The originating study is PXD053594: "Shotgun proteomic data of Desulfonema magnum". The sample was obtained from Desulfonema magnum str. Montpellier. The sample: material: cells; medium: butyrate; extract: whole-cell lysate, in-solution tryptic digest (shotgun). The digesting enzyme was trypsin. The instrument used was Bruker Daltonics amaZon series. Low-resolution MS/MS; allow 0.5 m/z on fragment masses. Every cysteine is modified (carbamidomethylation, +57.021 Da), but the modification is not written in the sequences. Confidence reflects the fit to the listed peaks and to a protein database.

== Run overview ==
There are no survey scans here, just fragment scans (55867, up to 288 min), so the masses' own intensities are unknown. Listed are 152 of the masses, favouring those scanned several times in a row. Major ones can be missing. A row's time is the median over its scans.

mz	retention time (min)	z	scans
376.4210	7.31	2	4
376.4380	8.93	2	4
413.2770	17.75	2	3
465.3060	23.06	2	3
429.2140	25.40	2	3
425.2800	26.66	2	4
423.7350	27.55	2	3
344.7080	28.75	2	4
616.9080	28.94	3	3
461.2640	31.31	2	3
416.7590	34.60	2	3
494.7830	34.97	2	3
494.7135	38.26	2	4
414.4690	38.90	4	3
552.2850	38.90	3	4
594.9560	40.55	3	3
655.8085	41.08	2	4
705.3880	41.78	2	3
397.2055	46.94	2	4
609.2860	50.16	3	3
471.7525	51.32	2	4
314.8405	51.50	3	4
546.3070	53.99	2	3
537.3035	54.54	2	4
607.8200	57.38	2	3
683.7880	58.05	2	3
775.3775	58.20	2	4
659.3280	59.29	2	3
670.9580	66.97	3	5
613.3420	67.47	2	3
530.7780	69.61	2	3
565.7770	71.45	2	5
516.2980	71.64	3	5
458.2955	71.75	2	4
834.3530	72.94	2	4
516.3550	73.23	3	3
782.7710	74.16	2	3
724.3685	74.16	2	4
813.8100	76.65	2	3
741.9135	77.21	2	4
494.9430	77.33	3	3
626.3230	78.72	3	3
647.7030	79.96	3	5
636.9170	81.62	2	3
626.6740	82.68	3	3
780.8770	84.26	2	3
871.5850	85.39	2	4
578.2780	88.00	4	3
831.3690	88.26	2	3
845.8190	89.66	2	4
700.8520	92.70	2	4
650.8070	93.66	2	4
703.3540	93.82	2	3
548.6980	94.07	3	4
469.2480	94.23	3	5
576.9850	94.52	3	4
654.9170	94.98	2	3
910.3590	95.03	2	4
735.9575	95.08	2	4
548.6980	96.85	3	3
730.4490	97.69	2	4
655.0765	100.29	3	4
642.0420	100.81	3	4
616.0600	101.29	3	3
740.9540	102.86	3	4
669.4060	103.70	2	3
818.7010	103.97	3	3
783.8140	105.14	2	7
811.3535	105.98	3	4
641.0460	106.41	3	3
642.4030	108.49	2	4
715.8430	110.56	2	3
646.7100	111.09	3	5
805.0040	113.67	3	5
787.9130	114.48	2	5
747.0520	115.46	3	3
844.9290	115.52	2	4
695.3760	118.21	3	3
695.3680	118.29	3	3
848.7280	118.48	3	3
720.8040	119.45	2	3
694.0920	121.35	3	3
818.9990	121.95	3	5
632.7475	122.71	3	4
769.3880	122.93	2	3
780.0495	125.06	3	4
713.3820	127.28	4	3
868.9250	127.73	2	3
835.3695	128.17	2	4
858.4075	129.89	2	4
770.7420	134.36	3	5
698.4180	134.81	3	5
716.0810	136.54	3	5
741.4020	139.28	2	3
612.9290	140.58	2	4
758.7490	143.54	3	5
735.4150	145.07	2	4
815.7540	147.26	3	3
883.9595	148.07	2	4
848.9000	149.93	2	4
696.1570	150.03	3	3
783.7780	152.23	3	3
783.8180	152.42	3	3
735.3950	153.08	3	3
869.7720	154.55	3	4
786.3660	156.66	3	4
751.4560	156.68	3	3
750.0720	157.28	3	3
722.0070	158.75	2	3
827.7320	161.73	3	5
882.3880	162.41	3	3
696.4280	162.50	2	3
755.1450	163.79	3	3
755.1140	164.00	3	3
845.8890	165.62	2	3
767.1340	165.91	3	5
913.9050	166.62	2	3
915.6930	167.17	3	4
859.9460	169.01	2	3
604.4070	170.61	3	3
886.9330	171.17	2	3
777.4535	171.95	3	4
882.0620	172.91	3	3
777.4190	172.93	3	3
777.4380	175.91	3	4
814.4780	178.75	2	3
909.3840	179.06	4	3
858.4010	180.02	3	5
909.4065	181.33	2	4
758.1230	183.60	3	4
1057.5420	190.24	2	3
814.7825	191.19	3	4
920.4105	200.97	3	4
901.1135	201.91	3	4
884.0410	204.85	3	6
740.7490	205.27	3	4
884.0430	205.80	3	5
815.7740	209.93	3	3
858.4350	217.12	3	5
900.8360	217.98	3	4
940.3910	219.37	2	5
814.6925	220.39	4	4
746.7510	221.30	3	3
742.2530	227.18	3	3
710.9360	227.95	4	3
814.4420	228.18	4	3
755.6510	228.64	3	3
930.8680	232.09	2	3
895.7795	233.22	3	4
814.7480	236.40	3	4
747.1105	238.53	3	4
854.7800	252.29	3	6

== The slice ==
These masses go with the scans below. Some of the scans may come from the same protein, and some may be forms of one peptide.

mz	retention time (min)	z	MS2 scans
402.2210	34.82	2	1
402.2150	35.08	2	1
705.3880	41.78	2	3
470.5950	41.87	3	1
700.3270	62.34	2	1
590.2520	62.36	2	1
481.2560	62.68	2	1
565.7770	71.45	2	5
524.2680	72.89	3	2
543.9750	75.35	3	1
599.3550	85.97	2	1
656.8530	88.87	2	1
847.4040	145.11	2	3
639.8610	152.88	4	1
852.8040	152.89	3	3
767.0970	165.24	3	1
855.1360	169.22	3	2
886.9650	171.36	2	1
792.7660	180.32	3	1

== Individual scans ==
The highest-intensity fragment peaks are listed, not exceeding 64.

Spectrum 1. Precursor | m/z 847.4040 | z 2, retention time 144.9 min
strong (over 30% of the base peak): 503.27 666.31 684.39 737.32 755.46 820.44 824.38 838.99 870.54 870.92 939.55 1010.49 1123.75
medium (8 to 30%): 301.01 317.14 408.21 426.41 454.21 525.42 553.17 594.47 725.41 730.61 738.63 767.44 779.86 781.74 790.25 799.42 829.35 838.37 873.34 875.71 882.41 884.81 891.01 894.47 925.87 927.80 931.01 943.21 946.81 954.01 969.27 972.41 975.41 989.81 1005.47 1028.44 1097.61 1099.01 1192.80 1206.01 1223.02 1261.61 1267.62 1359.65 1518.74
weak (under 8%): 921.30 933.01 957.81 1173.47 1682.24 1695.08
First choice: EGIGDVLADGTYWAAR - 99%
From: Tungsten-containing aldehyde:ferredoxin oxidoreductase (bamB, A0A975BT57)
Annotated peaks: y3+ +AAR at 317.14, y4+ +W at 503.27, y5+ +Y at 666.31, y6+ +T at 767.44, y7+ +G at 824.38, y8+ +D at 939.55, y9+ +A at 1010.49, y10+ +L at 1123.75, b7+ at 684.39, b8+ +A at 755.46, b9+ +D at 870.54, b11+ +GT at 1028.44, y8-H2O+ at 921.30, b5-H2O+ at 454.21, b6-H2O+ at 553.17, b8-H2O+ at 737.32, b12-H2O+ at 1173.47, b13-H2O+ at 1359.65, precursor-H2O++ at 838.37

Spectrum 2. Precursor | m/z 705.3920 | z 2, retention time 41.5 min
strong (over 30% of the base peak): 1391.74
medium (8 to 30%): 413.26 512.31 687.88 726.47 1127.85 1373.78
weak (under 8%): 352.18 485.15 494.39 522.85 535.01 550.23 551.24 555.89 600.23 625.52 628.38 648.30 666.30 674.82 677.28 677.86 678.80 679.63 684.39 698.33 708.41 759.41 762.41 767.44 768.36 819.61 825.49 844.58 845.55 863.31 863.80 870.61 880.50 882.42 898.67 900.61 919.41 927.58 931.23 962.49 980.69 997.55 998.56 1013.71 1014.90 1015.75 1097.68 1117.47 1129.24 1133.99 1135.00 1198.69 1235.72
First choice: GPGANSTVTIVHTR - 99%
From: Bifunctional protein FolD (folD, A0A975GM66)
Annotated peaks: y3+ +HTR at 413.26, y4+ +V at 512.31, y5+ +I at 625.52, y6+ +T at 726.47, y7+ +V at 825.49, y10+ +NST at 1127.85, y11+ +A at 1198.69, y12++ +G at 628.38, b8+ at 684.39, b8-H2O+ at 666.30, b10-H2O+ at 880.50

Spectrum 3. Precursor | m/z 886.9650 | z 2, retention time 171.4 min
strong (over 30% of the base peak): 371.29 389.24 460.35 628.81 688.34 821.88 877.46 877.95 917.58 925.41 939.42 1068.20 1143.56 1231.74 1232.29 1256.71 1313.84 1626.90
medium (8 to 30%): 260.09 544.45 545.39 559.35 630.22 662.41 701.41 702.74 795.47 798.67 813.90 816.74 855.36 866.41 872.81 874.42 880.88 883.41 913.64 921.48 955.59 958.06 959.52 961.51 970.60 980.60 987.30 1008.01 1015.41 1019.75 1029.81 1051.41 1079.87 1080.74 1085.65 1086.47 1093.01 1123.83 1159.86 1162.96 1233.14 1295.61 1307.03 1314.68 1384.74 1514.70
First choice: EEILEEITQEVAEIK - 99%
From: Bifunctional protein FolD (folD, A0A975GM66)
Annotated peaks: y3+ +EIK at 389.24, y4+ +A at 460.35, y5+ +V at 559.35, y6+ +E at 688.34, y8+ +TQ at 917.58, y12++ at 701.41, b9+ at 1085.65, b11+ +EV at 1313.84, b12+ +A at 1384.74, b14+ +EI at 1626.90, y3-H2O+ at 371.29, b11-H2O+ at 1295.61, precursor-H2O++ at 877.46, b11+ 13C at 1314.68

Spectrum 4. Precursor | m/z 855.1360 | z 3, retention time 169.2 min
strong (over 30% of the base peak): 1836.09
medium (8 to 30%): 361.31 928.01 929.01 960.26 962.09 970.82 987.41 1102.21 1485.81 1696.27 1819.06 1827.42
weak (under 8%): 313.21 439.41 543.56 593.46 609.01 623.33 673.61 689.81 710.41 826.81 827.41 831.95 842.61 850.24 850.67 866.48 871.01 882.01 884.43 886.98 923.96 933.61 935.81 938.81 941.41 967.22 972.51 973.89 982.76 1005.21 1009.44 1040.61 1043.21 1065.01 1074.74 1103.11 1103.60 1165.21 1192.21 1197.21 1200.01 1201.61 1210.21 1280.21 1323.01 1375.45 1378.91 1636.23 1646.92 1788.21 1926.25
First choice: HGVVPGLVTILVGENPASISYVTLK - 90%
From: Bifunctional protein FolD (folD, A0A975GM66)
Annotated peaks: y3+ +TLK at 361.31, y5+ +YV at 623.33, y6+ +S at 710.41, y13+ at 1378.91, y13++ at 689.81, b12++ at 593.46, b15+ +GEN at 1485.81, b18++ +PAS at 871.01, b19++ +I at 928.01, b20++ +S at 970.82, b22++ +YV at 1102.21, b9-H2O+ at 842.61, b19-H2O+ at 1836.09, b20-H2O++ at 962.09

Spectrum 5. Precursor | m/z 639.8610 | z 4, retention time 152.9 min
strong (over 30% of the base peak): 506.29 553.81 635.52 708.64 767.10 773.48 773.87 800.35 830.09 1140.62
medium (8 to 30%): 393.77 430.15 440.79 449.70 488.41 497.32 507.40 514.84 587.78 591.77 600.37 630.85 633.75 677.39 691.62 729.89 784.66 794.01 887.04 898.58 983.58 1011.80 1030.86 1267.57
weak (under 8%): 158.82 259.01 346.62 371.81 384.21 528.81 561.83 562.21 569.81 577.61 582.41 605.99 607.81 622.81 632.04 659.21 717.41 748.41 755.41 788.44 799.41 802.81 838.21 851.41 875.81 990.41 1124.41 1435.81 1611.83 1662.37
First choice: GTVIREEILEEITQEVAEIKEK - 99%
From: Bifunctional protein FolD (folD, A0A975GM66)
Annotated peaks: y6+ at 717.41, y10++ at 587.78, y11+++ +I at 430.15, y12++ +E at 708.64, y13++ +E at 773.48, y14++ +L at 830.09, y14+++ at 553.81, y15+++ +I at 591.77, y17+++ +EE at 677.39, y18+++ +R at 729.89, y19+++ +I at 767.10, y20+++ +V at 800.35, b8+ at 898.58, b8++ at 449.70, b9++ +L at 506.29, b10+ +E at 1140.62, b14+ at 1611.83, a9+ at 983.58, b9+ or b18-H2O++ at 1011.80

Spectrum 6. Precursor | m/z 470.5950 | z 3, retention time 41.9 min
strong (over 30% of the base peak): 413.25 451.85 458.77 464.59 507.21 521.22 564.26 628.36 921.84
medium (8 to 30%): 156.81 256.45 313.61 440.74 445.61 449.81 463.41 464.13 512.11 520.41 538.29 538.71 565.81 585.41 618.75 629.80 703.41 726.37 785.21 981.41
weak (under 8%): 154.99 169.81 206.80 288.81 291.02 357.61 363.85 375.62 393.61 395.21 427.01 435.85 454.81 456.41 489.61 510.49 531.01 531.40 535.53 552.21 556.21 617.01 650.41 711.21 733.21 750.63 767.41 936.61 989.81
Same neutral mass as scan 2, at another charge and at about the same time. Shared peaks include that scan's y4+, y6+ and y12++.
First choice: GPGANSTVTIVHTR - 99%
From: Bifunctional protein FolD (folD, A0A975GM66)
Annotated peaks: y4+ at 512.11, y6+ +TI at 726.37, y6++ at 363.85, y8++ +TV at 464.13, y9++ +S at 507.21, y10++ +N at 564.26, y12++ +GA at 628.36, y13+++ +P at 451.85, b2+ +GP at 154.99, b7+ at 585.41, b9+ +VT at 785.21, b10++ +I at 449.81, b13++ +VHT at 618.75, y3-H2O+ at 395.21, b10-H2O++ at 440.74, y3+ or y7++ at 413.25, precursor-H2O+++ at 464.59

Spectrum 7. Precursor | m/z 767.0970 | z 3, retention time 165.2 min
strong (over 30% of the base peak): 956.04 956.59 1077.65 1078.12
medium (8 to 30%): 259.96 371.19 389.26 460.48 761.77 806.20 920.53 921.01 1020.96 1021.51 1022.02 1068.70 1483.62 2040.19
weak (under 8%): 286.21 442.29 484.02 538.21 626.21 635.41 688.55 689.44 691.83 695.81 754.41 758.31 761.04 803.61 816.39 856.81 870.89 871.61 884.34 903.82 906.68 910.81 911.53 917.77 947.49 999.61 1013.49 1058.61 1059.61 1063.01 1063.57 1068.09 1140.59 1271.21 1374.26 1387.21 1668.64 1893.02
Relative to scan 3, the neutral mass is about 526.35 Da heavier. The peaks in common include that scan's y3+, y4+ and y6+.
First choice: GTVIREEILEEITQEVAEIK - 99%
From: Bifunctional protein FolD (folD, A0A975GM66)
Annotated peaks: y2+ +IK at 259.96, y3+ +E at 389.26, y4+ +A at 460.48, y6+ +EV at 688.55, y7+ +Q at 816.39, y13++ at 758.31, y17++ at 1021.51, b4+ at 371.19, b10+ at 1140.59, b11++ +E at 635.41, b12++ +I at 691.83, b13+ +T at 1483.62, b14++ +Q at 806.20, b15++ +E at 870.89, b16++ +V at 920.53, b17++ +A at 956.04, b18+ +E at 2040.19, b18++ at 1020.96, y9-NH3+ at 1013.49, b11-H2O++ at 626.21, b16-H2O++ at 911.53, b17-H2O+ at 1893.02, b19-H2O++ at 1068.09

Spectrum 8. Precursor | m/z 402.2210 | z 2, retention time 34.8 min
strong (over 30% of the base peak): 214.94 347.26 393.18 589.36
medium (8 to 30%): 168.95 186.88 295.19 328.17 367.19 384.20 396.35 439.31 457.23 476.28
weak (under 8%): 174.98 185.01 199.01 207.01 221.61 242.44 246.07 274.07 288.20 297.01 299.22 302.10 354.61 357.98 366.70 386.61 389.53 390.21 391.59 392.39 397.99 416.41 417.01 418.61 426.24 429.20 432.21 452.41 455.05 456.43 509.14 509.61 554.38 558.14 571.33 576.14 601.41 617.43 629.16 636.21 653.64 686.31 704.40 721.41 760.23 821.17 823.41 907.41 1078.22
First choice: VDLETAR - 99%
From: Cytidylate kinase-like family protein (dnm_095300, A0A975BYP2)
Annotated peaks: y1+ +R at 174.98, y2+ +A at 246.07, y3+ +T at 347.26, y4+ +E at 476.28, y5+ +L at 589.36, y5++ at 295.19, y6+ +D at 704.40, b2+ +VD at 214.94, b3+ +L at 328.17, b4+ +E at 457.23, y5-H2O+ at 571.33, b4-H2O+ at 439.31, precursor-H2O++ at 393.18

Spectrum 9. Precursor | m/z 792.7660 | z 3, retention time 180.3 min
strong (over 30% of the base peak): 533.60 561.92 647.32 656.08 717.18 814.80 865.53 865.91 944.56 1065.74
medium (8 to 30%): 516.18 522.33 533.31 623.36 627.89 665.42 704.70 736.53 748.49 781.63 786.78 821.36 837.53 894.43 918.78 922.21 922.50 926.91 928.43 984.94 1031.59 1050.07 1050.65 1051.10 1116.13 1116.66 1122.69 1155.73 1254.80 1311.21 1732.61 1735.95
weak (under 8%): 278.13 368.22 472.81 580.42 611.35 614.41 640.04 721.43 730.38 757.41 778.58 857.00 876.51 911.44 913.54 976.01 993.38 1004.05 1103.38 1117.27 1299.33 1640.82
First choice: EIAGYITPVPGGVGPMTITMLMK - 99%
From: Bifunctional protein FolD (folD, A0A975GM66)
Annotated peaks: y2+ +MK at 278.13, y4+ +ML at 522.33, y5+ +T at 623.36, y6+ +I at 736.53, y7+ +T at 837.53, y9+ +PM at 1065.74, y9++ at 533.60, y10+ +G at 1122.69, y10++ at 561.92, y11++ +V at 611.35, y12++ +G at 640.04, y14++ +PG at 717.18, y16++ +PV at 814.80, y17++ +T at 865.91, y18++ +I at 922.21, b7+ at 748.49, b9+ +PV at 944.56, b9++ at 472.81, b12+ +PGG at 1155.73, b13+ +V at 1254.80, b13++ at 627.89, b17+ at 1640.82, b17++ at 821.36, b19++ +IT at 928.43, b21++ +ML at 1050.07, y15-H2O++ at 757.41, b7-H2O+ at 730.38, b18-H2O+ at 1735.95, b6+ or b14-H2O++ at 647.32, precursor-H2O+++ at 786.78

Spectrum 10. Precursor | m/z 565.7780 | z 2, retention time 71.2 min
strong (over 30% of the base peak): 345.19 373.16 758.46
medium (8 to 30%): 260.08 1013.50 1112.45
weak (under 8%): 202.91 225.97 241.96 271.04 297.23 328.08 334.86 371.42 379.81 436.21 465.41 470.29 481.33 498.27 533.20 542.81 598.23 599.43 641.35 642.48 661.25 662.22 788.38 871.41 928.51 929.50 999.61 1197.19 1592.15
First choice: MAGLPKPTGCV - 99%
From: Dissimilatory sulfite reductase, gamma subunit (dsrC, A0A975GSY0)
Annotated peaks: y4+ at 436.21, y7+ +PKP at 758.46, y9+ +GL at 928.51, b3+ +MAG at 260.08, b4+ +L at 373.16, b10+ at 1013.50, a4+ at 345.19, y9+ 13C at 929.50

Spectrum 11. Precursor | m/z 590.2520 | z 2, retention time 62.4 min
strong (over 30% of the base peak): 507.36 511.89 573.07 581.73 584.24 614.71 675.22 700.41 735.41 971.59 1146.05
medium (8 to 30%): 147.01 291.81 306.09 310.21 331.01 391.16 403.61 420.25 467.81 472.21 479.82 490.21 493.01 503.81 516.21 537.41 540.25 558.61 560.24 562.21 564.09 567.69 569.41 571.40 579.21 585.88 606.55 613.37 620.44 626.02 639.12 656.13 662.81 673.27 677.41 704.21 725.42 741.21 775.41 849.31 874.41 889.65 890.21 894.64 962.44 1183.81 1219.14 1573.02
First choice: GCLNDISNMR - 99%
From: Peptidoglycan binding domain-containing protein (dnm_082430, A0A975BVJ8)
Annotated peaks: y2+ +MR at 306.09, y3+ +N at 420.25, y4+ +S at 507.36, y5+ +I at 620.44, y6+ +D at 735.41, y7+ +N at 849.31, y8+ +L at 962.44, b5+ at 560.24, b6+ +I at 673.27, b8+ +SN at 874.41, y4-NH3+ at 490.21, precursor-H2O++ at 581.73

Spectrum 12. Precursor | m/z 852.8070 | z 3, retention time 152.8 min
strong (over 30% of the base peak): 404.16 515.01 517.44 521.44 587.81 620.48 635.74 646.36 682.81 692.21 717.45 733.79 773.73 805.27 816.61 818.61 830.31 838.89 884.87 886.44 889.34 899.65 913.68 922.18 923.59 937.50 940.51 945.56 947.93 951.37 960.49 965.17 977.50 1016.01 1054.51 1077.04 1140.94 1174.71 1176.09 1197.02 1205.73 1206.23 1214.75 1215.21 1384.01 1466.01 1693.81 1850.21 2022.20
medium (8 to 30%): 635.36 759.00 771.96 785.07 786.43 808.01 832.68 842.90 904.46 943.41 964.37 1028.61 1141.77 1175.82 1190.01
The same neutral mass as scan 5, at another charge and at about the same time. Recurring here: that scan's y6+, y10++, y13++ and y14++.
First choice: GTVIREEILEEITQEVAEIKEK - 99%
From: Bifunctional protein FolD (folD, A0A975GM66)
Annotated peaks: y3+ +KEK at 404.16, y4+ +I at 517.44, y5+ +E at 646.36, y6+ +A at 717.45, y7+ +V at 816.61, y8+ +E at 945.56, y10+ +TQ at 1174.71, y10++ at 587.81, y13++ +EEI at 773.73, y14++ +L at 830.31, y15++ +I at 886.44, y16++ +E at 951.37, y17++ +E at 1016.01, b12++ at 692.21, b19++ at 1077.04, b21++ +KE at 1205.73, b11++ or y11-H2O++ at 635.36, y10+ 13C at 1175.82

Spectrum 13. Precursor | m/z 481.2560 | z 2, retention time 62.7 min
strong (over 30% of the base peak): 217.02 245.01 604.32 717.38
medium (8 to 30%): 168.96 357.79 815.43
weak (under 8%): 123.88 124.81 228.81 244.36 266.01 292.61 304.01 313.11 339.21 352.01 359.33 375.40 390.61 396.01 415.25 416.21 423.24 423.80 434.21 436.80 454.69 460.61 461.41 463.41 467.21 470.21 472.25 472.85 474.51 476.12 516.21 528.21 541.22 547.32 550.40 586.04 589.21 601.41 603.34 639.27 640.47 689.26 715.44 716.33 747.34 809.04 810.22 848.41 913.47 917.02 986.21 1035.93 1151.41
First choice: LMIGGDEVK - 99%
From: Bifunctional protein FolD (folD, A0A975GM66)
Annotated peaks: y5+ at 547.32, y6+ +G at 604.32, y7+ +I at 717.38, y7++ at 359.33, y8+ +M at 848.41, b2+ +LM at 245.01, b4+ +IG at 415.25, b7+ +GDE at 716.33, b8+ +V at 815.43, a2+ at 217.02

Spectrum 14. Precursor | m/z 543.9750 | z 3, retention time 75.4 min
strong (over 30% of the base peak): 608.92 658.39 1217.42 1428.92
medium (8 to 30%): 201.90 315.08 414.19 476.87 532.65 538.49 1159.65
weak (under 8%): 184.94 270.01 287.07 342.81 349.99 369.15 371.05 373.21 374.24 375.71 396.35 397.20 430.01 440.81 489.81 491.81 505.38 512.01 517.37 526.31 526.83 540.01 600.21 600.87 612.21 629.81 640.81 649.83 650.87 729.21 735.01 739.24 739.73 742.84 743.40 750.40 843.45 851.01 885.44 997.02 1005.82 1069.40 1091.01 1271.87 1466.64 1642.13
First choice: SNIVGKPIANMMVQK - 99%
From: Bifunctional protein FolD (folD, A0A975GM66)
Annotated peaks: y3+ +VQK at 374.24, y4+ +M at 505.38, y6+ +NM at 750.40, y6++ at 375.71, y10+ at 1159.65, y11++ +G at 608.92, y12++ +V at 658.39, y13+ +I at 1428.92, y13+++ at 476.87, b2+ +SN at 201.90, b3+ +I at 315.08, b4+ +V at 414.19, b9++ at 440.81, b4-NH3+ at 397.20, a3+ at 287.07

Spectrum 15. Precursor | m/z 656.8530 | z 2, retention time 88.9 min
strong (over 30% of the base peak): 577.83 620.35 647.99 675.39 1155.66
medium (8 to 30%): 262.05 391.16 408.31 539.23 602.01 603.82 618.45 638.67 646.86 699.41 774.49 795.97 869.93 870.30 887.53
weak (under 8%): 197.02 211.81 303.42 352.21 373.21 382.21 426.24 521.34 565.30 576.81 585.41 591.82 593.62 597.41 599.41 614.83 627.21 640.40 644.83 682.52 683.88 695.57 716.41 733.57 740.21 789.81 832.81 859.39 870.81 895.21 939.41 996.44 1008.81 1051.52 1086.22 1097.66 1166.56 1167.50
First choice: GTPGLIVGNIEDK - 99%
From: Cyclohex-1-ene-1-carbonyl-CoA dehydrogenase (bcd, A0A975BPD5)
Annotated peaks: y2+ +DK at 262.05, y3+ +E at 391.16, y5+ +NI at 618.45, y6+ +G at 675.39, y7+ +V at 774.49, y8+ +I at 887.53, y11++ +PGL at 577.83, b5+ at 426.24, b6+ +I at 539.23, b7+ +V at 638.67, b8+ +G at 695.57, b11+ +NIE at 1051.52, b12+ +D at 1166.56, y3-H2O+ at 373.21, b5-H2O+ at 408.31, b6-H2O+ at 521.34, b7-H2O+ at 620.35, precursor-H2O++ at 647.99, b12+ 13C at 1167.50

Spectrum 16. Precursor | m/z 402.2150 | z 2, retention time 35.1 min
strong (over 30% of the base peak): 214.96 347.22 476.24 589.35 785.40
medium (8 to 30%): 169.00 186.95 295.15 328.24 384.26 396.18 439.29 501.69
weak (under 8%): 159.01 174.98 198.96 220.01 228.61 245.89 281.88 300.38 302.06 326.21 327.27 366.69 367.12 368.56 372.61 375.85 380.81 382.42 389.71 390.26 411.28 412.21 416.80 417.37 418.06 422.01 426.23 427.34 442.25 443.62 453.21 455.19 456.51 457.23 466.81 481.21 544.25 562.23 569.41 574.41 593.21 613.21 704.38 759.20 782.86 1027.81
The same precursor as scan 8 and at about the same time. Shared peaks include scan 8's b3+, b4+, y1+, y3+, y4+, y5+, y5++ and y6+.
First choice: VDLETAR - 99%
From: Cytidylate kinase-like family protein (dnm_095300, A0A975BYP2)
Annotated peaks: y1+ +R at 174.98, y3+ +TA at 347.22, y4+ +E at 476.24, y5+ +L at 589.35, y5++ at 295.15, y6+ +D at 704.38, b2+ +VD at 214.96, b3+ +L at 328.24, b4+ +E at 457.23, b4-H2O+ at 439.29

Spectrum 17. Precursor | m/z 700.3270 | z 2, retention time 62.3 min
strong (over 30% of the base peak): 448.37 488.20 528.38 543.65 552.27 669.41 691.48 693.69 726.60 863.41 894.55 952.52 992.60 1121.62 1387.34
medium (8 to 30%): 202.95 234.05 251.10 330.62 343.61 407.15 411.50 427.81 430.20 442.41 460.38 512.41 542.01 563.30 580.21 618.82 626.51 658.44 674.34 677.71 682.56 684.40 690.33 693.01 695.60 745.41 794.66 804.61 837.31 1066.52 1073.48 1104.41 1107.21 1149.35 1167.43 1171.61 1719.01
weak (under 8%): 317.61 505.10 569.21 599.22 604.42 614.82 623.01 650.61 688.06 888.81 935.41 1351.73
First choice: FMEEHYDLTSK - 99%
From: Cytidylate kinase-like family protein (dnm_095300, A0A975BYP2)
Annotated peaks: y2+ +SK at 234.05, y4+ +LT at 448.37, y5+ +D at 563.30, y6+ +Y at 726.60, y7+ +H at 863.41, y8+ +E at 992.60, y9+ +E at 1121.62, b5+ at 674.34, b6+ +Y at 837.31, b7+ +D at 952.52, b7-NH3+ at 935.41, a2+ at 251.10, precursor-H2O++ at 691.48

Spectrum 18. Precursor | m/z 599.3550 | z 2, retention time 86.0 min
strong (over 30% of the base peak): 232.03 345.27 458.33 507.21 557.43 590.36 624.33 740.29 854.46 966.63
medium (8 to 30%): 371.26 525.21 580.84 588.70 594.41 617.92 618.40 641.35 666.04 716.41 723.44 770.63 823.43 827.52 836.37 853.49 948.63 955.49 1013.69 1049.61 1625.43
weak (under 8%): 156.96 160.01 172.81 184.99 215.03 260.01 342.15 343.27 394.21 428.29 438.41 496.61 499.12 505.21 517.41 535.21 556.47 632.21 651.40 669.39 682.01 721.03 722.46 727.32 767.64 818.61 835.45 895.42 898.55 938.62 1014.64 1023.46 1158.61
First choice: LADAGNVVIIGR - 99%
From: Cytidylate kinase-like family protein (dnm_095300, A0A975BYP2)
Annotated peaks: y2+ +GR at 232.03, y3+ +I at 345.27, y4+ +I at 458.33, y5+ +V at 557.43, y7+ +NV at 770.63, y8+ +G at 827.52, y9+ +A at 898.55, y10+ +D at 1013.69, y10++ at 507.21, b4+ at 371.26, b5+ +G at 428.29, b7+ +NV at 641.35, b8+ +V at 740.29, b9+ +I at 853.49, b10+ +I at 966.63, b6-NH3+ at 525.21, b7-NH3+ at 624.33, b8-H2O+ at 722.46, b8-NH3+ at 723.44, b9-H2O+ at 835.45, b9-NH3+ at 836.37, b10-H2O+ at 948.63, a4+ at 343.27, a10+ at 938.62, precursor-H2O++ at 590.36, y10+ 13C at 1014.64

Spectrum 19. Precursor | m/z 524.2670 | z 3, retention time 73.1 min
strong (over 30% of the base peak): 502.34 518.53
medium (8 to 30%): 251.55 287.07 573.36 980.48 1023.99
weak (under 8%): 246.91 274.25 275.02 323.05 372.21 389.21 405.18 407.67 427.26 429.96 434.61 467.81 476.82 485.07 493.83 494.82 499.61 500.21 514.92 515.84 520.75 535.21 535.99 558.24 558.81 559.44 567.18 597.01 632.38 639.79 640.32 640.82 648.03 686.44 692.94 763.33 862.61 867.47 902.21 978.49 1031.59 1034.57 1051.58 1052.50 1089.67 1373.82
First choice: EYYEKN[Deamidated]GIAPMVR - 90%
From: Dissimilatory sulfite reductase, gamma subunit (dsrC, A0A975GSY0)
Annotated peaks: y3+ +MVR at 405.18, y4+ +P at 502.34, y4++ at 251.55, y5+ +A at 573.36, y5++ at 287.07, y6+ +I at 686.44, y8++ +N[Deamidated]G at 429.96, y9++ +K at 493.83, y10++ +E at 558.24, y11++ +Y at 639.79, b9++ at 535.21, b4-H2O+ at 567.18, b7-H2O+ at 867.47, b8-H2O+ at 980.48, b9-H2O+ at 1051.58, precursor-H2O+++ at 518.53

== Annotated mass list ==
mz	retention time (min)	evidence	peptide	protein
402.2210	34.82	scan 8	VDLETAR	Cytidylate kinase-like family protein (A0A975BYP2)
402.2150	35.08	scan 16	VDLETAR	Cytidylate kinase-like family protein (A0A975BYP2)
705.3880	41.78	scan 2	GPGANSTVTIVHTR	folD
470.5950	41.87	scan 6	GPGANSTVTIVHTR	folD
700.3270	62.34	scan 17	FMEEHYDLTSK	Cytidylate kinase-like family protein (A0A975BYP2)
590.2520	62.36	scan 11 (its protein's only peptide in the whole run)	GCLNDISNMR	Peptidoglycan binding domain-containing protein (A0A975BVJ8) (rests on one peptide)
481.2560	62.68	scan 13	LMIGGDEVK	folD
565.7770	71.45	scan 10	MAGLPKPTGCV	dsrC
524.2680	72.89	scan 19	EYYEKN[Deamidated]GIAPMVR	dsrC
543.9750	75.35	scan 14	SNIVGKPIANMMVQK	folD
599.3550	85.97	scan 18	LADAGNVVIIGR	Cytidylate kinase-like family protein (A0A975BYP2)
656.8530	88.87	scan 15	GTPGLIVGNIEDK	bcd
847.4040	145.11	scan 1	EGIGDVLADGTYWAAR	bamB
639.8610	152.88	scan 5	GTVIREEILEEITQEVAEIKEK	folD
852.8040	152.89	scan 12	GTVIREEILEEITQEVAEIKEK	folD
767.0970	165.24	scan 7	GTVIREEILEEITQEVAEIK	folD
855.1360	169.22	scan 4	HGVVPGLVTILVGENPASISYVTLK	folD
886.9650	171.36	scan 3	EEILEEITQEVAEIK	folD
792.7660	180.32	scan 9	EIAGYITPVPGGVGPMTITMLMK	folD

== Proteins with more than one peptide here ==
- Scans 2, 3, 4, 5, 6, 7, 9, 12, 13 and 14: 8 peptides of Bifunctional protein FolD (folD, A0A975GM66). These scans cover residues 8-54, 131-139, 170-198 and 267-289 of its 301 residues.
- Scans 8, 16, 17 and 18: 3 peptides of Cytidylate kinase-like family protein (dnm_095300, A0A975BYP2). These scans cover residues 100-111, 138-148 and 188-194 of its 203 residues.
- Scans 10 and 19: 2 peptides of Dissimilatory sulfite reductase, gamma subunit (dsrC, A0A975GSY0). These scans cover residues 55-67 and 95-105 of its 105 residues.